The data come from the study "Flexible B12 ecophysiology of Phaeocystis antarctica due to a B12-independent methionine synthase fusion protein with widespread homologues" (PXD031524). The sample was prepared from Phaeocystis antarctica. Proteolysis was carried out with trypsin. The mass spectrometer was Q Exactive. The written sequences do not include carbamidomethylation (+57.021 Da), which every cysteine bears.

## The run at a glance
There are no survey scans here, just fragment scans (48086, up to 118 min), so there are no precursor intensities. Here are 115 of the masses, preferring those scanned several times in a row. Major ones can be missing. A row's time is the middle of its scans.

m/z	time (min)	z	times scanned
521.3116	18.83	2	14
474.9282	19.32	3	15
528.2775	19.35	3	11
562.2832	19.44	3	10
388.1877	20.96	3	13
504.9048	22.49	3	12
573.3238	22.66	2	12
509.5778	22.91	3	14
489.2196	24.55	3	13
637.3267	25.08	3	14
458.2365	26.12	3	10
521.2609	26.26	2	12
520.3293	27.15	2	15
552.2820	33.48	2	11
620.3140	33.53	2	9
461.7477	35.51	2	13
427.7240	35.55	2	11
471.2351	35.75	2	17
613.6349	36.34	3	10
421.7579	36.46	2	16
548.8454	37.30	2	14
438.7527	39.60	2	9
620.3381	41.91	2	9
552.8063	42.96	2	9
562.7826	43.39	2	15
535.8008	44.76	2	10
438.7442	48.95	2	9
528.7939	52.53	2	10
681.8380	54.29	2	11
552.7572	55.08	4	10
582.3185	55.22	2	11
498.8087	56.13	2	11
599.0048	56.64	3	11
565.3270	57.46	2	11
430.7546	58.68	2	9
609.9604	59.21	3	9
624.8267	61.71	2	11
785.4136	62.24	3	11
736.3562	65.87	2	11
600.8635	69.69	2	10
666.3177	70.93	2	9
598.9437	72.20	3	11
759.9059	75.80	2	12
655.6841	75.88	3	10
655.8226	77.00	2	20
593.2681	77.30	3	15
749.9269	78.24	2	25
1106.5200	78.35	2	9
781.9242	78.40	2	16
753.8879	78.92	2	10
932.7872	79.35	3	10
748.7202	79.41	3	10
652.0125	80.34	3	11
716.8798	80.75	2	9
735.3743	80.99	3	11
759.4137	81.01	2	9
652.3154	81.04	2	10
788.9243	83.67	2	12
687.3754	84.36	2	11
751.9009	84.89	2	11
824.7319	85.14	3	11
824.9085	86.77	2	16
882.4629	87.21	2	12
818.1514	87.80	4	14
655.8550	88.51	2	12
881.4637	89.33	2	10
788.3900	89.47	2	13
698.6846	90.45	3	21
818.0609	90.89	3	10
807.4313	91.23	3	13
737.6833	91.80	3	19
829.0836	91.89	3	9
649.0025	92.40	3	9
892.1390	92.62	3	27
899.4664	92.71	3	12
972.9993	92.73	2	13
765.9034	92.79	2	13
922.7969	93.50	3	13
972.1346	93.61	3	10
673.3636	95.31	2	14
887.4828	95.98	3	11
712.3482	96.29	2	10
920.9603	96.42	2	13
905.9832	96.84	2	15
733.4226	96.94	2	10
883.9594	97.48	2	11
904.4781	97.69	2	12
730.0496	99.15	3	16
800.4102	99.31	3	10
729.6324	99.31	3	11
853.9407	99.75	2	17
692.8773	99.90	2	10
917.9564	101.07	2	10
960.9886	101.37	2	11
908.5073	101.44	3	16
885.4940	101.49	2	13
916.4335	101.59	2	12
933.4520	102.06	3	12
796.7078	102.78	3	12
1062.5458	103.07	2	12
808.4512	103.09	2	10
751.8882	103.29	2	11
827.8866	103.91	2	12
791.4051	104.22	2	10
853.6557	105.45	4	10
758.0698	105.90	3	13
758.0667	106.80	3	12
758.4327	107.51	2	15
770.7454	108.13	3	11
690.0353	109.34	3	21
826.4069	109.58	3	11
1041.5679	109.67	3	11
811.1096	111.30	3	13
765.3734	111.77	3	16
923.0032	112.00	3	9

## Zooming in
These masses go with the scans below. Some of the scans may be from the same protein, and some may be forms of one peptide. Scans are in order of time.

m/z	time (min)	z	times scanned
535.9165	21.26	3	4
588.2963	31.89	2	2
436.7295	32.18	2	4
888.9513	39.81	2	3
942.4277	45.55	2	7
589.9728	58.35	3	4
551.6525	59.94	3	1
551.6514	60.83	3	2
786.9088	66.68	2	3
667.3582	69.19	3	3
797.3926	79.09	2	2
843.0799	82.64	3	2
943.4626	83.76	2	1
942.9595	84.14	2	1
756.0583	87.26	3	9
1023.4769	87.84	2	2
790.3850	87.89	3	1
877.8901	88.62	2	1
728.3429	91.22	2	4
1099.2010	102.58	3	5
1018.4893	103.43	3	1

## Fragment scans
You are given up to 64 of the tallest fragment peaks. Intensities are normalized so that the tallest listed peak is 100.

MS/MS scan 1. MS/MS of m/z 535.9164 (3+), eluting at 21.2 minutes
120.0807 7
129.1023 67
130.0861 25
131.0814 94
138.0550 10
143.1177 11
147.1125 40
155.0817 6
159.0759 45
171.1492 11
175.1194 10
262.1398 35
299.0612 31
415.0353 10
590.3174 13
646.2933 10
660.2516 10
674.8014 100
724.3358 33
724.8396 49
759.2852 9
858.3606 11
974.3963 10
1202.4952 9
Hits:
1) SAVGGERDEDASGLDK, probability 90%
Peak identities:
129.1023: y1-H2O
130.0861: y1-NH3
131.0814: a2
147.1125: y1
159.0759: b2
262.1398: y2
590.3174: y6
646.2933: y12²⁺
674.8014: y13²⁺
724.3358: y14²⁺
724.8396: y14²⁺ iso1

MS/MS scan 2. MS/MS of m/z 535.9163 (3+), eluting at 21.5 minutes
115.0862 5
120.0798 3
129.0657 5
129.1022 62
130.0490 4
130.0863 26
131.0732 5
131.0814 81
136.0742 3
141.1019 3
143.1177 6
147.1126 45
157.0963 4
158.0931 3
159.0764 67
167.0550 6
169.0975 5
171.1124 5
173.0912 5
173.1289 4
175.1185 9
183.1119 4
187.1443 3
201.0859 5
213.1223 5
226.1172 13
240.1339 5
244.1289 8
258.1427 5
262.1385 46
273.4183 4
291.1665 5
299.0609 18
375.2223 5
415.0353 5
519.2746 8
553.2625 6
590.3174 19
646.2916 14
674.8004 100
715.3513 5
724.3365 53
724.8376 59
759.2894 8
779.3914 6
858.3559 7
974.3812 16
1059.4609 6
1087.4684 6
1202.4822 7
The same precursor as scan 1 and at about the same time. Shared peaks include that scan's b2, y1, y2, y6, y12²⁺, y13²⁺ and y14²⁺.
Hits:
1) SAVGGERDEDASGLDK, probability 99%
Peak identities:
129.1022: y1-H2O
130.0863: y1-NH3
131.0814: a2
143.1177: internal-AV-CO
147.1126: y1
157.0963: internal-VG
159.0764: b2
171.1124: internal-AV
240.1339: b3-H2O
244.1289: y2-H2O
258.1427: b3
262.1385: y2
375.2223: y3
519.2746: y5
553.2625: y10²⁺
590.3174: y6
646.2916: y12²⁺
674.8004: y13²⁺
724.3365: y14²⁺
724.8376: y14²⁺ iso1
1087.4684: b11

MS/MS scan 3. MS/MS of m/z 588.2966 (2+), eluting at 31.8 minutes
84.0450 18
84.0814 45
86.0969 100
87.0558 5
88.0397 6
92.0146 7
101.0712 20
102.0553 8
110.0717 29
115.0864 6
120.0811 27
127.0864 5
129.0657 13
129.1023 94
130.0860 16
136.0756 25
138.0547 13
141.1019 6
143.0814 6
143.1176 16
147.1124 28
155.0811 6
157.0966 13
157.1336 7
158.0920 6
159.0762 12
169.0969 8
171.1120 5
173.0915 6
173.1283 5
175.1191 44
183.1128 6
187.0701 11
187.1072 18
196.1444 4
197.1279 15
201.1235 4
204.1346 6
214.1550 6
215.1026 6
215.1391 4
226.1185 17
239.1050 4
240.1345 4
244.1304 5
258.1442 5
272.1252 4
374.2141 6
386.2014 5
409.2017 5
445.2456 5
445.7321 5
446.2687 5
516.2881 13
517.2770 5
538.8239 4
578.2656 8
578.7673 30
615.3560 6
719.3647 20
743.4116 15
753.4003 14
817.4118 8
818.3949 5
Hits:
1) DVAM[Oxidation]QVAAQAR, probability 99%
Peak identities:
84.0450: Q-NH3 immonium
88.0397: a1
101.0712: Q immonium
158.0920: y1-NH3
175.1191: y1
187.1072: a2
215.1026: b2
258.1442: a3
374.2141: y3
445.2456: y4
445.7321: y8²⁺
516.2881: y5
615.3560: y6
743.4116: y7

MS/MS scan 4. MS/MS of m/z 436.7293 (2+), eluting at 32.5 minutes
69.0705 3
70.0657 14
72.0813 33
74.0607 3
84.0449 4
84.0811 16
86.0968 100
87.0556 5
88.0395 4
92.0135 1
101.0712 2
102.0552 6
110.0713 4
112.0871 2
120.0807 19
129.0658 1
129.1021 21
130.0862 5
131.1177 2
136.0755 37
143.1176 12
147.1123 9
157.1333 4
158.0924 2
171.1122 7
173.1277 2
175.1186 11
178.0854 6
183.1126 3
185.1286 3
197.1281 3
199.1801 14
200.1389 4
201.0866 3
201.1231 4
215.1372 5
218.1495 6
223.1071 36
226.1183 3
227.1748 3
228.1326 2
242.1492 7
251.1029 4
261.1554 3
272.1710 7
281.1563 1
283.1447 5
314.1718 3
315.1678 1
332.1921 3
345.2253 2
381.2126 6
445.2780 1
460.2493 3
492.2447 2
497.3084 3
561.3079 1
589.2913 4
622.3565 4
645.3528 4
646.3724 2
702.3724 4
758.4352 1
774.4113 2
Hits:
1) SYLQYAK, probability 95%
Peak identities:
84.0449: Q-NH3 immonium
84.0811: K-NH3 immonium
86.0968: L/I immonium
101.0712: Q immonium
129.1021: y1-H2O
130.0862: y1-NH3
136.0755: Y immonium
147.1123: y1
200.1389: y2-H2O
201.1231: y2-NH3
218.1495: y2
223.1071: a2
242.1492: internal-LQ
251.1029: b2
381.2126: y3
492.2447: b4
622.3565: y5

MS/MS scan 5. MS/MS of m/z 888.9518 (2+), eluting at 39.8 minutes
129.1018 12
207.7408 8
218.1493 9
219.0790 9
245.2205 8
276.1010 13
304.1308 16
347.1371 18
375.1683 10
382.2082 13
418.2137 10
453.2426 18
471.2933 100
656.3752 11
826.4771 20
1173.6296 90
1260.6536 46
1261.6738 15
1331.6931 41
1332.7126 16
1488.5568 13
Hits:
1) VGM[Oxidation]AAASPSYGLGQPGVAK, probability 99%
Peak identities:
129.1018: a2
218.1493: y2
219.0790: internal-M[Oxidation]A
276.1010: internal-GM[Oxidation]A
304.1308: b3
347.1371: internal-GM[Oxidation]AA
375.1683: b4
382.2082: b5-CH4SO
453.2426: b6-CH4SO
471.2933: y5
656.3752: y7
826.4771: y9
1173.6296: y12
1260.6536: y13
1331.6931: y14

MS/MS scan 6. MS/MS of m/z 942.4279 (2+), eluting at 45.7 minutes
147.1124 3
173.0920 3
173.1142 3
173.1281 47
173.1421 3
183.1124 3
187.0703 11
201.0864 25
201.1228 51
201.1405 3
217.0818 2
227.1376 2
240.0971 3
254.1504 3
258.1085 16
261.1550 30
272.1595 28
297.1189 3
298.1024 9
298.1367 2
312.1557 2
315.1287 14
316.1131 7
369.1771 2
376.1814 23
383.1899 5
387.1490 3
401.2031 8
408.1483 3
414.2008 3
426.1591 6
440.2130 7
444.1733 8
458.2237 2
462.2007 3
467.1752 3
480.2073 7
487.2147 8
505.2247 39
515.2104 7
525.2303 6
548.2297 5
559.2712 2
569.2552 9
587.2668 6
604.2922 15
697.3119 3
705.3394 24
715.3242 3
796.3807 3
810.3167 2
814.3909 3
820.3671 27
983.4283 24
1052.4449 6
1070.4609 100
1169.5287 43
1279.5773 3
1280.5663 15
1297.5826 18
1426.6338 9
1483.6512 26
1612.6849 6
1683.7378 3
Hits: none found

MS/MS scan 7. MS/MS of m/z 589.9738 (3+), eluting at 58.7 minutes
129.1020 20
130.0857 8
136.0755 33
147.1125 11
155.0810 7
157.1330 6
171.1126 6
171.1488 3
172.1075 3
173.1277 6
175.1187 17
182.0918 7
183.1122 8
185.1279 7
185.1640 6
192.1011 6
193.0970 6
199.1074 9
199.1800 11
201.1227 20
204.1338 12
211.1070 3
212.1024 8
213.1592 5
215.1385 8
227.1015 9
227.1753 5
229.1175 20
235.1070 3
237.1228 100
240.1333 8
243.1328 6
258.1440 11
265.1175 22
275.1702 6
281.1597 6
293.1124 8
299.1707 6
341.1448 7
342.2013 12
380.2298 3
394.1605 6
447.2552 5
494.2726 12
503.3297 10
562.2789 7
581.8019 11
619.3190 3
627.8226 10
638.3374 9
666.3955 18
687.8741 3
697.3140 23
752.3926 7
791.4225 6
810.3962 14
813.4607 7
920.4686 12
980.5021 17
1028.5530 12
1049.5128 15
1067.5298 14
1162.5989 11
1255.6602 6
Hits:
1) TYEVLIEETKDTAAGK, probability 99%
Peak identities:
129.1020: y1-H2O
130.0857: y1-NH3
136.0755: Y immonium
147.1125: y1
185.1640: internal-VL-CO
199.1800: internal-LI-CO
204.1338: y2
211.1070: internal-EV-H2O
213.1592: internal-VL
215.1385: internal-IE-CO
227.1753: internal-LI
229.1175: internal-EV
237.1228: a2
243.1328: internal-IE
258.1440: y3-NH3
265.1175: b2
275.1702: y3
293.1124: internal-YE
342.2013: internal-EVL
394.1605: b3
447.2552: y5
562.2789: y6
581.8019: y11²⁺
638.3374: y12²⁺
687.8741: y13²⁺
752.3926: y14²⁺
791.4225: y8
920.4686: y9
1049.5128: y10
1162.5989: y11
Apparently also in the isolation window: ISGLIYEETR [z=2] - y1 175.1187, b2 201.1227, y5 697.3140, y6 810.3962, y8 980.5021, y9 1067.5298

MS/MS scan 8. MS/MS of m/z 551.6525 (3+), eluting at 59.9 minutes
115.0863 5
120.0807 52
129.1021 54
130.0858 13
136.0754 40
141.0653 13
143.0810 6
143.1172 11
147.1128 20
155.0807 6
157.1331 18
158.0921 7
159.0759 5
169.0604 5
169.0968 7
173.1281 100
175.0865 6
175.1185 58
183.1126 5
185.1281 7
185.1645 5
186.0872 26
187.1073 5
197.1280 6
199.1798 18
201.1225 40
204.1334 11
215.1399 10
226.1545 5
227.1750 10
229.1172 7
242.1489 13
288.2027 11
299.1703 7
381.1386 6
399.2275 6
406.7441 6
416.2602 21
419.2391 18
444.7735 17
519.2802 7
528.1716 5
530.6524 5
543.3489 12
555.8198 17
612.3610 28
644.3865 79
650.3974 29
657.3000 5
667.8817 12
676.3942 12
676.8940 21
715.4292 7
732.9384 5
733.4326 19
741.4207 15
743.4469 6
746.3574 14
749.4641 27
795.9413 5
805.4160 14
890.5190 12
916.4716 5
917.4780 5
Hits:
1) ANLQLVNRPIDQLR picked at isotope +3, probability 70%
2) ANLQ[Deamidated]LVNRPIDQLR picked at isotope +2, probability 20%
A deamidated peptide is hard to tell from a heavier isotope of the unmodified one.
Peak identities, taking the likeliest candidate:
158.0921: a2
169.0604: b2-NH3
175.1185: y1
186.0872: b2
288.2027: y2
299.1703: b3
399.2275: y3-NH3
416.2602: y3
555.8198: y9²⁺
612.3610: y10²⁺
667.8817: y11-NH3²⁺
676.3942: y11²⁺
676.8940: y11²⁺ iso1
732.9384: y12²⁺
741.4207: y6

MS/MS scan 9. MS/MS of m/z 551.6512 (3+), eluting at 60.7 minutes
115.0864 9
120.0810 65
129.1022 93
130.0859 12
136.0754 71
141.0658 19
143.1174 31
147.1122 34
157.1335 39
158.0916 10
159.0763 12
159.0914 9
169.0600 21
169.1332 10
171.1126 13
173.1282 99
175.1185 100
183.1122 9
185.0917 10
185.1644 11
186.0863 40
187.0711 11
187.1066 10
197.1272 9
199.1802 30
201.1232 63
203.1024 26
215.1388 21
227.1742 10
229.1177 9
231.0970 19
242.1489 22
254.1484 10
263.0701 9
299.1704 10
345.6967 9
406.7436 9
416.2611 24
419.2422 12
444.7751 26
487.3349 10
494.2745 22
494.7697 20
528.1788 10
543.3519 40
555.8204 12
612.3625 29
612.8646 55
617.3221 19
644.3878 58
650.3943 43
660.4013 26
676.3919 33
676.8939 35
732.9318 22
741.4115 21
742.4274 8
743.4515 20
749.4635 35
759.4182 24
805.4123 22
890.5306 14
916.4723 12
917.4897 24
Hits:
1) ANLQLVNRPIDQLR picked at isotope +3, probability 75%
2) ANLQ[Deamidated]LVNRPIDQLR picked at isotope +2, probability 5%
3) AN[Deamidated]LQLVNRPIDQLR picked at isotope +2, probability 5%
A deamidated peptide is hard to tell from a heavier isotope of the unmodified one.
Peak identities, taking the likeliest candidate:
158.0916: a2
169.0600: b2-NH3
175.1185: y1
186.0863: b2
299.1704: b3
416.2611: y3
555.8204: y9²⁺
612.3625: y10²⁺
612.8646: y10²⁺ iso1
676.3919: y11²⁺
676.8939: y11²⁺ iso1
732.9318: y12²⁺

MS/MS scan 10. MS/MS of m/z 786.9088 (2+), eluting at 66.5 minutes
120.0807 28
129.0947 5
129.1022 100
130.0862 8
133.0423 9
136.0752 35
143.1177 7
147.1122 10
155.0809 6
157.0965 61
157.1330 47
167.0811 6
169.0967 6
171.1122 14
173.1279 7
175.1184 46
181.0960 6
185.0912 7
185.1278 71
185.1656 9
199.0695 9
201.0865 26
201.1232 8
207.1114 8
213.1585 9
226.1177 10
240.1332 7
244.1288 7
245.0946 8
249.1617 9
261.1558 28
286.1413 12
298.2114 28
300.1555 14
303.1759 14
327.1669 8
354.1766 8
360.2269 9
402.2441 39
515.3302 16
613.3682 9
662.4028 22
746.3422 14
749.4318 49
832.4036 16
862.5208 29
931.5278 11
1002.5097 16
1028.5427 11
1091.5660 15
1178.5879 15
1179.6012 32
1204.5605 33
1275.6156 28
Hits:
1) IAIADSGIDLDEVNK, probability 99%
Peak identities:
129.1022: y1-H2O
130.0862: y1-NH3
147.1122: y1
157.1330: a2
185.1278: b2
244.1288: y2-NH3
261.1558: y2
286.1413: internal-GID
298.2114: b3
300.1555: internal-IAD
360.2269: y3
832.4036: y7
1002.5097: y9
1204.5605: y11
1275.6156: y12

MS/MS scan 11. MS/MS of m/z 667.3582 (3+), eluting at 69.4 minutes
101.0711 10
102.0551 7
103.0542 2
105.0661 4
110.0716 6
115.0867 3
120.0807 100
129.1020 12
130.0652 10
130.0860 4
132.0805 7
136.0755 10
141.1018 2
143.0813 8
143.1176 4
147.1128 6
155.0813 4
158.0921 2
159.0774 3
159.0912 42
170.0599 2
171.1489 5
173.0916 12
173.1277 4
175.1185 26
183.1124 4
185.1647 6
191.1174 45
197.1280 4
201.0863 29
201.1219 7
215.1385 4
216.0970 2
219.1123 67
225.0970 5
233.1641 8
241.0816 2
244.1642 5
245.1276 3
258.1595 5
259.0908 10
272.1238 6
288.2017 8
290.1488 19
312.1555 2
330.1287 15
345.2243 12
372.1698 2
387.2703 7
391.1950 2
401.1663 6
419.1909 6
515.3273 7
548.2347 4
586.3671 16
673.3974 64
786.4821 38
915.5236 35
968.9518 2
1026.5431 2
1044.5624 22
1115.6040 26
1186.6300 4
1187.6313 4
Hits: unidentified
Some peaks fit a peptide that may have been co-isolated: FAAEEISAQVLR [z=2] - y1 175.1185, b2 219.1123, y2 288.2017, b3 290.1488, y3 387.2703, b4 419.1909, y4 515.3273, b5 548.2347, y5 586.3671, y6 673.3974, y7 786.4821, y8 915.5236, y9 1044.5624, y10 1115.6040

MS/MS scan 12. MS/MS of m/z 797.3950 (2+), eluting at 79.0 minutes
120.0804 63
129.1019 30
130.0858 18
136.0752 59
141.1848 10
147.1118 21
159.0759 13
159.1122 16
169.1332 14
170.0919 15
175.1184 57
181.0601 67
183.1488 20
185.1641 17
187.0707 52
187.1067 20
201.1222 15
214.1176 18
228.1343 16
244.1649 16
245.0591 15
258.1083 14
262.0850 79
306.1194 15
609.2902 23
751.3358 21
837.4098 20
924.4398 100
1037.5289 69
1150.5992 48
Hits:
1) GEAGELISLDDYVGR, probability 99%
Peak identities:
136.0752: Y immonium
159.0759: a2
175.1184: y1
187.0707: b2
201.1222: internal-IS
258.1083: b3
609.2902: y5
837.4098: y7
924.4398: y8
1037.5289: y9
1150.5992: y10

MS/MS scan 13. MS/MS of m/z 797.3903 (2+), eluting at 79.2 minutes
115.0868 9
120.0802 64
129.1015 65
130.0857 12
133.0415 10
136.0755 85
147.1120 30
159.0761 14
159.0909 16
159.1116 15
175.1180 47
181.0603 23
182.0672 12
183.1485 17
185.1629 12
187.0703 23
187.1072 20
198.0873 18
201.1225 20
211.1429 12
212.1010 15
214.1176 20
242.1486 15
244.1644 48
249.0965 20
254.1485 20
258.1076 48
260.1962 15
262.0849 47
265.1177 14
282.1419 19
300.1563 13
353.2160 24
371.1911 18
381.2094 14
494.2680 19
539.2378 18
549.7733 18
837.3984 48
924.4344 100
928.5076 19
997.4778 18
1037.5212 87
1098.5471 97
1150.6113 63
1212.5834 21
The same precursor as scan 12 and at about the same time. Recurring here: that scan's b2, b3, y1, y7, y8, y9 and y10.
Hits:
1) GEAGELISLDDYVGR, probability 99%
Peak identities:
136.0755: Y immonium
159.0761: a2
175.1180: y1
187.0703: b2
201.1225: internal-IS
258.1076: b3
282.1419: internal-GEL-H2O
300.1563: internal-GEL
371.1911: internal-AGEL
494.2680: y4
539.2378: b6-H2O
837.3984: y7
924.4344: y8
1037.5212: y9
1150.6113: y10

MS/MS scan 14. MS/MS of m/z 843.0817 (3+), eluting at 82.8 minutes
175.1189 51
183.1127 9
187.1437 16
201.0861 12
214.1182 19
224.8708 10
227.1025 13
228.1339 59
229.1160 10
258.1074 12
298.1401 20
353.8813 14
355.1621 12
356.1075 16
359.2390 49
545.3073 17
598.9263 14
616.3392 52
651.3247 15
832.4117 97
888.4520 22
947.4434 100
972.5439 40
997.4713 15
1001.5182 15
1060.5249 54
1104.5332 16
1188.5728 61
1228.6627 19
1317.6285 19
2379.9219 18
Hits:
1) LNLNSTPAEGAAAEGALDSEAADALR, probability 90%
Peak identities:
175.1189: y1
201.0861: internal-AE
214.1182: internal-AAA
228.1339: b2
229.1160: internal-LD
258.1074: internal-AEG
298.1401: internal-PAE
355.1621: internal-PAEG
359.2390: y3
545.3073: y5
616.3392: y6
832.4117: y8
947.4434: y9
1060.5249: y10
1188.5728: y12
1317.6285: y13

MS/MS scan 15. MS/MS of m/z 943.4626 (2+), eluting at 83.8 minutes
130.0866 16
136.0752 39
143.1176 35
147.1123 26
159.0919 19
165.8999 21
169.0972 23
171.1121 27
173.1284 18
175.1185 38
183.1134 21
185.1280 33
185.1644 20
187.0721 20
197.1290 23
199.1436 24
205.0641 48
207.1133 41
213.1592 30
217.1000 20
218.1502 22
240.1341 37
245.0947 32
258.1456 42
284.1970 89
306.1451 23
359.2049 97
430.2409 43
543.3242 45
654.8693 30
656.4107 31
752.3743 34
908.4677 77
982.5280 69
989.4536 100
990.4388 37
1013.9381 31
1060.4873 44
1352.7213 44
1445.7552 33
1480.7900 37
Hits:
1) M[Oxidation]GAEQEQLYYLLAPSR picked at isotope +1, probability 99%
Peak identities:
136.0752: Y immonium
175.1185: y1
205.0641: b2
359.2049: y3
430.2409: y4
543.3242: y5
656.4107: y6
982.5280: y8
1352.7213: y11
1480.7900: y12

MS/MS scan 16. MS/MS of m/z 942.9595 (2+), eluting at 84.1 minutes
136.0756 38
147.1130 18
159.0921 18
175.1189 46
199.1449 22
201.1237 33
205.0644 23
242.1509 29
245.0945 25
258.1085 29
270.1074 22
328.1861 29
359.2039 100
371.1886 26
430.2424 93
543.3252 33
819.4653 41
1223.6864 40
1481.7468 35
Hits:
1) M[Oxidation]GAEQEQLYYLLAPSR, probability 90%
Peak identities:
136.0756: Y immonium
175.1189: y1
205.0644: b2
242.1509: internal-QL
258.1085: internal-EQ
359.2039: y3
430.2424: y4
543.3252: y5
819.4653: y7
1223.6864: y10

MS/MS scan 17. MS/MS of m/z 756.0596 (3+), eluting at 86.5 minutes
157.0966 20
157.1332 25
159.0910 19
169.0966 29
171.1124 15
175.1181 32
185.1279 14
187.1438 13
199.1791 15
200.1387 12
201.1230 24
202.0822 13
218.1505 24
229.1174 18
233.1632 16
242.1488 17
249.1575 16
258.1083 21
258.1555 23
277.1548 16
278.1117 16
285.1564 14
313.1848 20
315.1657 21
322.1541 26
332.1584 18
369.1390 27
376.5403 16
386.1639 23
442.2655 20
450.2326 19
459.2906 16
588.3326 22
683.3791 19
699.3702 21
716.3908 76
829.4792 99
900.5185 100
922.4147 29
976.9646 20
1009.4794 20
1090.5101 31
Hits:
1) LSNYEVDTPAYLALQEQIAK, probability 99%
Peak identities:
157.1332: internal-LA-CO
169.0966: internal-PA
185.1279: internal-LA
200.1387: y2-H2O
201.1230: b2
202.0822: internal-SN
218.1505: y2
229.1174: internal-EV
242.1488: internal-LQ
249.1575: internal-YL-CO
258.1083: internal-QE
277.1548: internal-YL
278.1117: internal-NY
313.1848: internal-ALQ
315.1657: b3
332.1584: internal-PAY
386.1639: internal-QEQ
442.2655: y4-NH3
459.2906: y4
588.3326: y5
699.3702: y6-NH3
716.3908: y6
829.4792: y7
900.5185: y8
922.4147: b8
1090.5101: b10

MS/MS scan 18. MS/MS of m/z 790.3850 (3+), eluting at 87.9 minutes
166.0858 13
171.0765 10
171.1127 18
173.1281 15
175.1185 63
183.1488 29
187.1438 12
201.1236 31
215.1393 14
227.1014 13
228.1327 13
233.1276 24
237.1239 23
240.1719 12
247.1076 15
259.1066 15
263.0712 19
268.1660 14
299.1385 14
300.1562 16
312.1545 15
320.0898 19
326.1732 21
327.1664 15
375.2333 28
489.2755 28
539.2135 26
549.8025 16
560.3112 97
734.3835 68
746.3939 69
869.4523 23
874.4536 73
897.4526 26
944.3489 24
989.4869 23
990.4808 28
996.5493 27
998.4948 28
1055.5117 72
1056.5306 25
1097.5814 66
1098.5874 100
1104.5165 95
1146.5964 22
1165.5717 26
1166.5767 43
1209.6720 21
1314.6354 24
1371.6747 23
Hits:
1) YRVDSLYTGPLDDQWANSIR, probability 99%
Peak identities:
173.1281: internal-SL-CO
175.1185: y1
201.1236: internal-SL
268.1660: internal-GPL
326.1732: internal-PLD
375.2333: y3
489.2755: y4
560.3112: y5
734.3835: b6
746.3939: y6
869.4523: a7
874.4536: y7
897.4526: b7
989.4869: y8
998.4948: b8
1055.5117: b9
1104.5165: y9
1314.6354: y11
1371.6747: y12

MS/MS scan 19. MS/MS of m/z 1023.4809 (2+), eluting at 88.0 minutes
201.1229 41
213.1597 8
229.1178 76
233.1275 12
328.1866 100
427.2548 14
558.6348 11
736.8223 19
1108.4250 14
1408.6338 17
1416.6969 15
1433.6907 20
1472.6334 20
Hits:
1) DLVVFPYGEEGNM[Oxidation]VDFAK, probability 60%
2) something unlisted, probability 40%
Peak identities:
201.1229: a2
213.1597: internal-LV
229.1178: b2
328.1866: b3
427.2548: b4
736.8223: y13²⁺
1408.6338: y13-CH4SO
1472.6334: y13

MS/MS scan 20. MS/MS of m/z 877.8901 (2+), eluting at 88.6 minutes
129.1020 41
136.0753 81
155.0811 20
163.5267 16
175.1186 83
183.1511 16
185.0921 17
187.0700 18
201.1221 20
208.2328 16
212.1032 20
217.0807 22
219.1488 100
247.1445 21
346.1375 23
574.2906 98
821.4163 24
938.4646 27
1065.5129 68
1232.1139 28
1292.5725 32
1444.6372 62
Hits:
1) VFDTYDEYM[Oxidation]TWLR, probability 90%
Peak identities:
136.0753: Y immonium
175.1186: y1
219.1488: a2
247.1445: b2
1292.5725: y9
1444.6372: y11-CH4SO

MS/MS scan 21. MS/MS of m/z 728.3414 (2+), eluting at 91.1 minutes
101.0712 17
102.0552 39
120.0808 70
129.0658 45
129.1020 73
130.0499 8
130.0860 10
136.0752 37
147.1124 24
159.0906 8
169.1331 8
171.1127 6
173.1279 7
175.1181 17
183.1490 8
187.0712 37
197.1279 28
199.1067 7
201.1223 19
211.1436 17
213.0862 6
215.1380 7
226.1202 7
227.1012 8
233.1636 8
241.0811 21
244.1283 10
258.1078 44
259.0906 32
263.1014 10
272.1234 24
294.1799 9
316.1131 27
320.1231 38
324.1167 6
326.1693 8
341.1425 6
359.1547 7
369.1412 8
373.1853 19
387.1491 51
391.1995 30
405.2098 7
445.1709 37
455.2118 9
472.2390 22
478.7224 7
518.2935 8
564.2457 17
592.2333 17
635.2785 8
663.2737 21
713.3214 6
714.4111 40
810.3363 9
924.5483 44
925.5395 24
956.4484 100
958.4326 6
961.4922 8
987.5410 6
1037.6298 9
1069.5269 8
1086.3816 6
Hits:
1) AGEEIPEW[Dioxidation]FAFK, probability 80%
2) something unlisted, probability 20%
Peak identities:
101.0712: a2
102.0552: E immonium
120.0808: F immonium
129.0658: b2
129.1020: y1-H2O
130.0860: y1-NH3
147.1124: y1
159.0906: W immonium
258.1078: b3
294.1799: y2
316.1131: internal-GEE
359.1547: a4
369.1412: b4-H2O
387.1491: b4
445.1709: internal-PEW[Dioxidation]
478.7224: y7²⁺
663.2737: internal-PEW[Dioxidation]FA
713.3214: y5-NH3
956.4484: y7
1069.5269: y8

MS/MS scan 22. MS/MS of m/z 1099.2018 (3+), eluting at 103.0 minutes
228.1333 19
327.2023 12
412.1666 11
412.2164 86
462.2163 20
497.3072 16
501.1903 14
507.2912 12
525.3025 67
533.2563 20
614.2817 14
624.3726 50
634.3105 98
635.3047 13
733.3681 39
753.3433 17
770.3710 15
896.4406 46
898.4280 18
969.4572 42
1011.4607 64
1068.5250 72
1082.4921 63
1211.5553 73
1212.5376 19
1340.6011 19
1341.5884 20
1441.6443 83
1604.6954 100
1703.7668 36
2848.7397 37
Hits:
1) ANADELGVQAVPSLNLVYTEEADYVTADEAK, probability 99%
Peak identities:
228.1333: internal-VQ
327.2023: internal-NLV
412.2164: internal-PSLN
462.2163: y4
501.1903: b5
525.3025: internal-PSLNL
533.2563: y5
614.2817: b6
624.3726: internal-PSLNLV
634.3105: y6
733.3681: y7
753.3433: b8-NH3
770.3710: b8
896.4406: y8
898.4280: b9
969.4572: b10
1011.4607: y9
1068.5250: b11
1082.4921: y10
1211.5553: y11
1340.6011: y12
1441.6443: y13
1604.6954: y14
1703.7668: y15

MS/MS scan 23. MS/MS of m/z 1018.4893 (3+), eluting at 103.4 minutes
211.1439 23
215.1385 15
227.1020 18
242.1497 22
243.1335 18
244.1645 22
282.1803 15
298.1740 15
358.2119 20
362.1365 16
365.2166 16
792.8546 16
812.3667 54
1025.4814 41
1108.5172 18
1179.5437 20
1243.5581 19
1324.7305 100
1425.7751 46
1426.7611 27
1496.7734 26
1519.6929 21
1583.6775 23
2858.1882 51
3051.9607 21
Hits:
1) LQEPIFLVEIQCPENAM[Oxidation]GGVYSCLNR, probability 60%
2) something unlisted, probability 40%
Peak identities:
242.1497: b2
358.2119: internal-PIF
812.3667: y6
1025.4814: y9
1108.5172: y10-CH4SO
1243.5581: y11
1519.6929: y14-CH4SO
1583.6775: y14

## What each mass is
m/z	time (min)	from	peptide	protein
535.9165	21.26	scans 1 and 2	SAVGGERDEDASGLDK	Peptidase S49 N-terminal proteobacteria domain-containing protein (A0A7S0HWS2)
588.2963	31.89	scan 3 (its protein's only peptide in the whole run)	DVAM[Oxidation]QVAAQAR	Uncharacterized protein (A0A7S0HUG2) (rests on one peptide)
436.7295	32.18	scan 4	SYLQYAK	psaF
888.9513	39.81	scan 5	VGM[Oxidation]AAASPSYGLGQPGVAK	Uncharacterized protein (A0A7S0DZC7)
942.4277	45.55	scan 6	no label	-
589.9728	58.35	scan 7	TYEVLIEETKDTAAGK	Sulphate adenylyltransferase catalytic domain-containing protein (A0A7S0EPR6)
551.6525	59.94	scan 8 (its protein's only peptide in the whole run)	ANLQLVNRPIDQLR picked at isotope +3 (uncertain)	RRM domain-containing protein (A0A7S0ND29) (rests on one peptide)
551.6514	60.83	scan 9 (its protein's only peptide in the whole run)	ANLQLVNRPIDQLR picked at isotope +3 (uncertain)	RRM domain-containing protein (A0A7S0ND29) (rests on one peptide)
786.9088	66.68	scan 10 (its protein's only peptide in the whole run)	IAIADSGIDLDEVNK	Nodulation protein E (A0A7S0I3E9) (rests on one peptide)
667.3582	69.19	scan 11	no label	-
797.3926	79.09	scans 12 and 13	GEAGELISLDDYVGR	Histidine kinase/HSP90-like ATPase domain-containing protein (A0A7S0E610)
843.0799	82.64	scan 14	LNLNSTPAEGAAAEGALDSEAADALR	Histidine kinase/HSP90-like ATPase domain-containing protein (A0A7S0E610)
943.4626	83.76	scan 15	M[Oxidation]GAEQEQLYYLLAPSR picked at isotope +1	Histidine kinase/HSP90-like ATPase domain-containing protein (A0A7S0E610)
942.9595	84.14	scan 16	M[Oxidation]GAEQEQLYYLLAPSR	Histidine kinase/HSP90-like ATPase domain-containing protein (A0A7S0E610)
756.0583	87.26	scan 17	LSNYEVDTPAYLALQEQIAK	psaF
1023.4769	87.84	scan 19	DLVVFPYGEEGNM[Oxidation]VDFAK (uncertain)	Peptidase S9 prolyl oligopeptidase catalytic domain-containing protein (A0A7S0HU05), if the peptide is right
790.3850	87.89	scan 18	YRVDSLYTGPLDDQWANSIR	Tr-type G domain-containing protein (A0A7S0E0A0)
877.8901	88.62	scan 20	VFDTYDEYM[Oxidation]TWLR	magnesium chelatase (A0A6T7T859)
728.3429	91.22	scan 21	AGEEIPEW[Dioxidation]FAFK (uncertain)	Sulphate adenylyltransferase catalytic domain-containing protein (A0A7S0EPR6), if the peptide is right
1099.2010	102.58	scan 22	ANADELGVQAVPSLNLVYTEEADYVTADEAK	Sulphate adenylyltransferase catalytic domain-containing protein (A0A7S0EPR6)
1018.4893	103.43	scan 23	LQEPIFLVEIQCPENAM[Oxidation]GGVYSCLNR (uncertain)	Tr-type G domain-containing protein (A0A7S0E0A0), if the peptide is right

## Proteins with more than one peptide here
- Scans 4 and 17: 2 peptides of Photosystem I reaction center subunit III (psaF, G9FID6). These scans cover residues 52-71 and 126-132 of its 184 residues.
- Scans 7 and 22: 2 peptides of Sulphate adenylyltransferase catalytic domain-containing protein (PANT1444_LOCUS11597, A0A7S0EPR6). These scans cover residues 42-57 and 121-151 of its 193 residues. Scan 21 may belong here too.
- Scans 12, 13, 14, 15 and 16: 3 peptides of Histidine kinase/HSP90-like ATPase domain-containing protein (PANT1444_LOCUS3970, A0A7S0E610). These scans cover residues 465-495 and 545-570 of its 673 residues.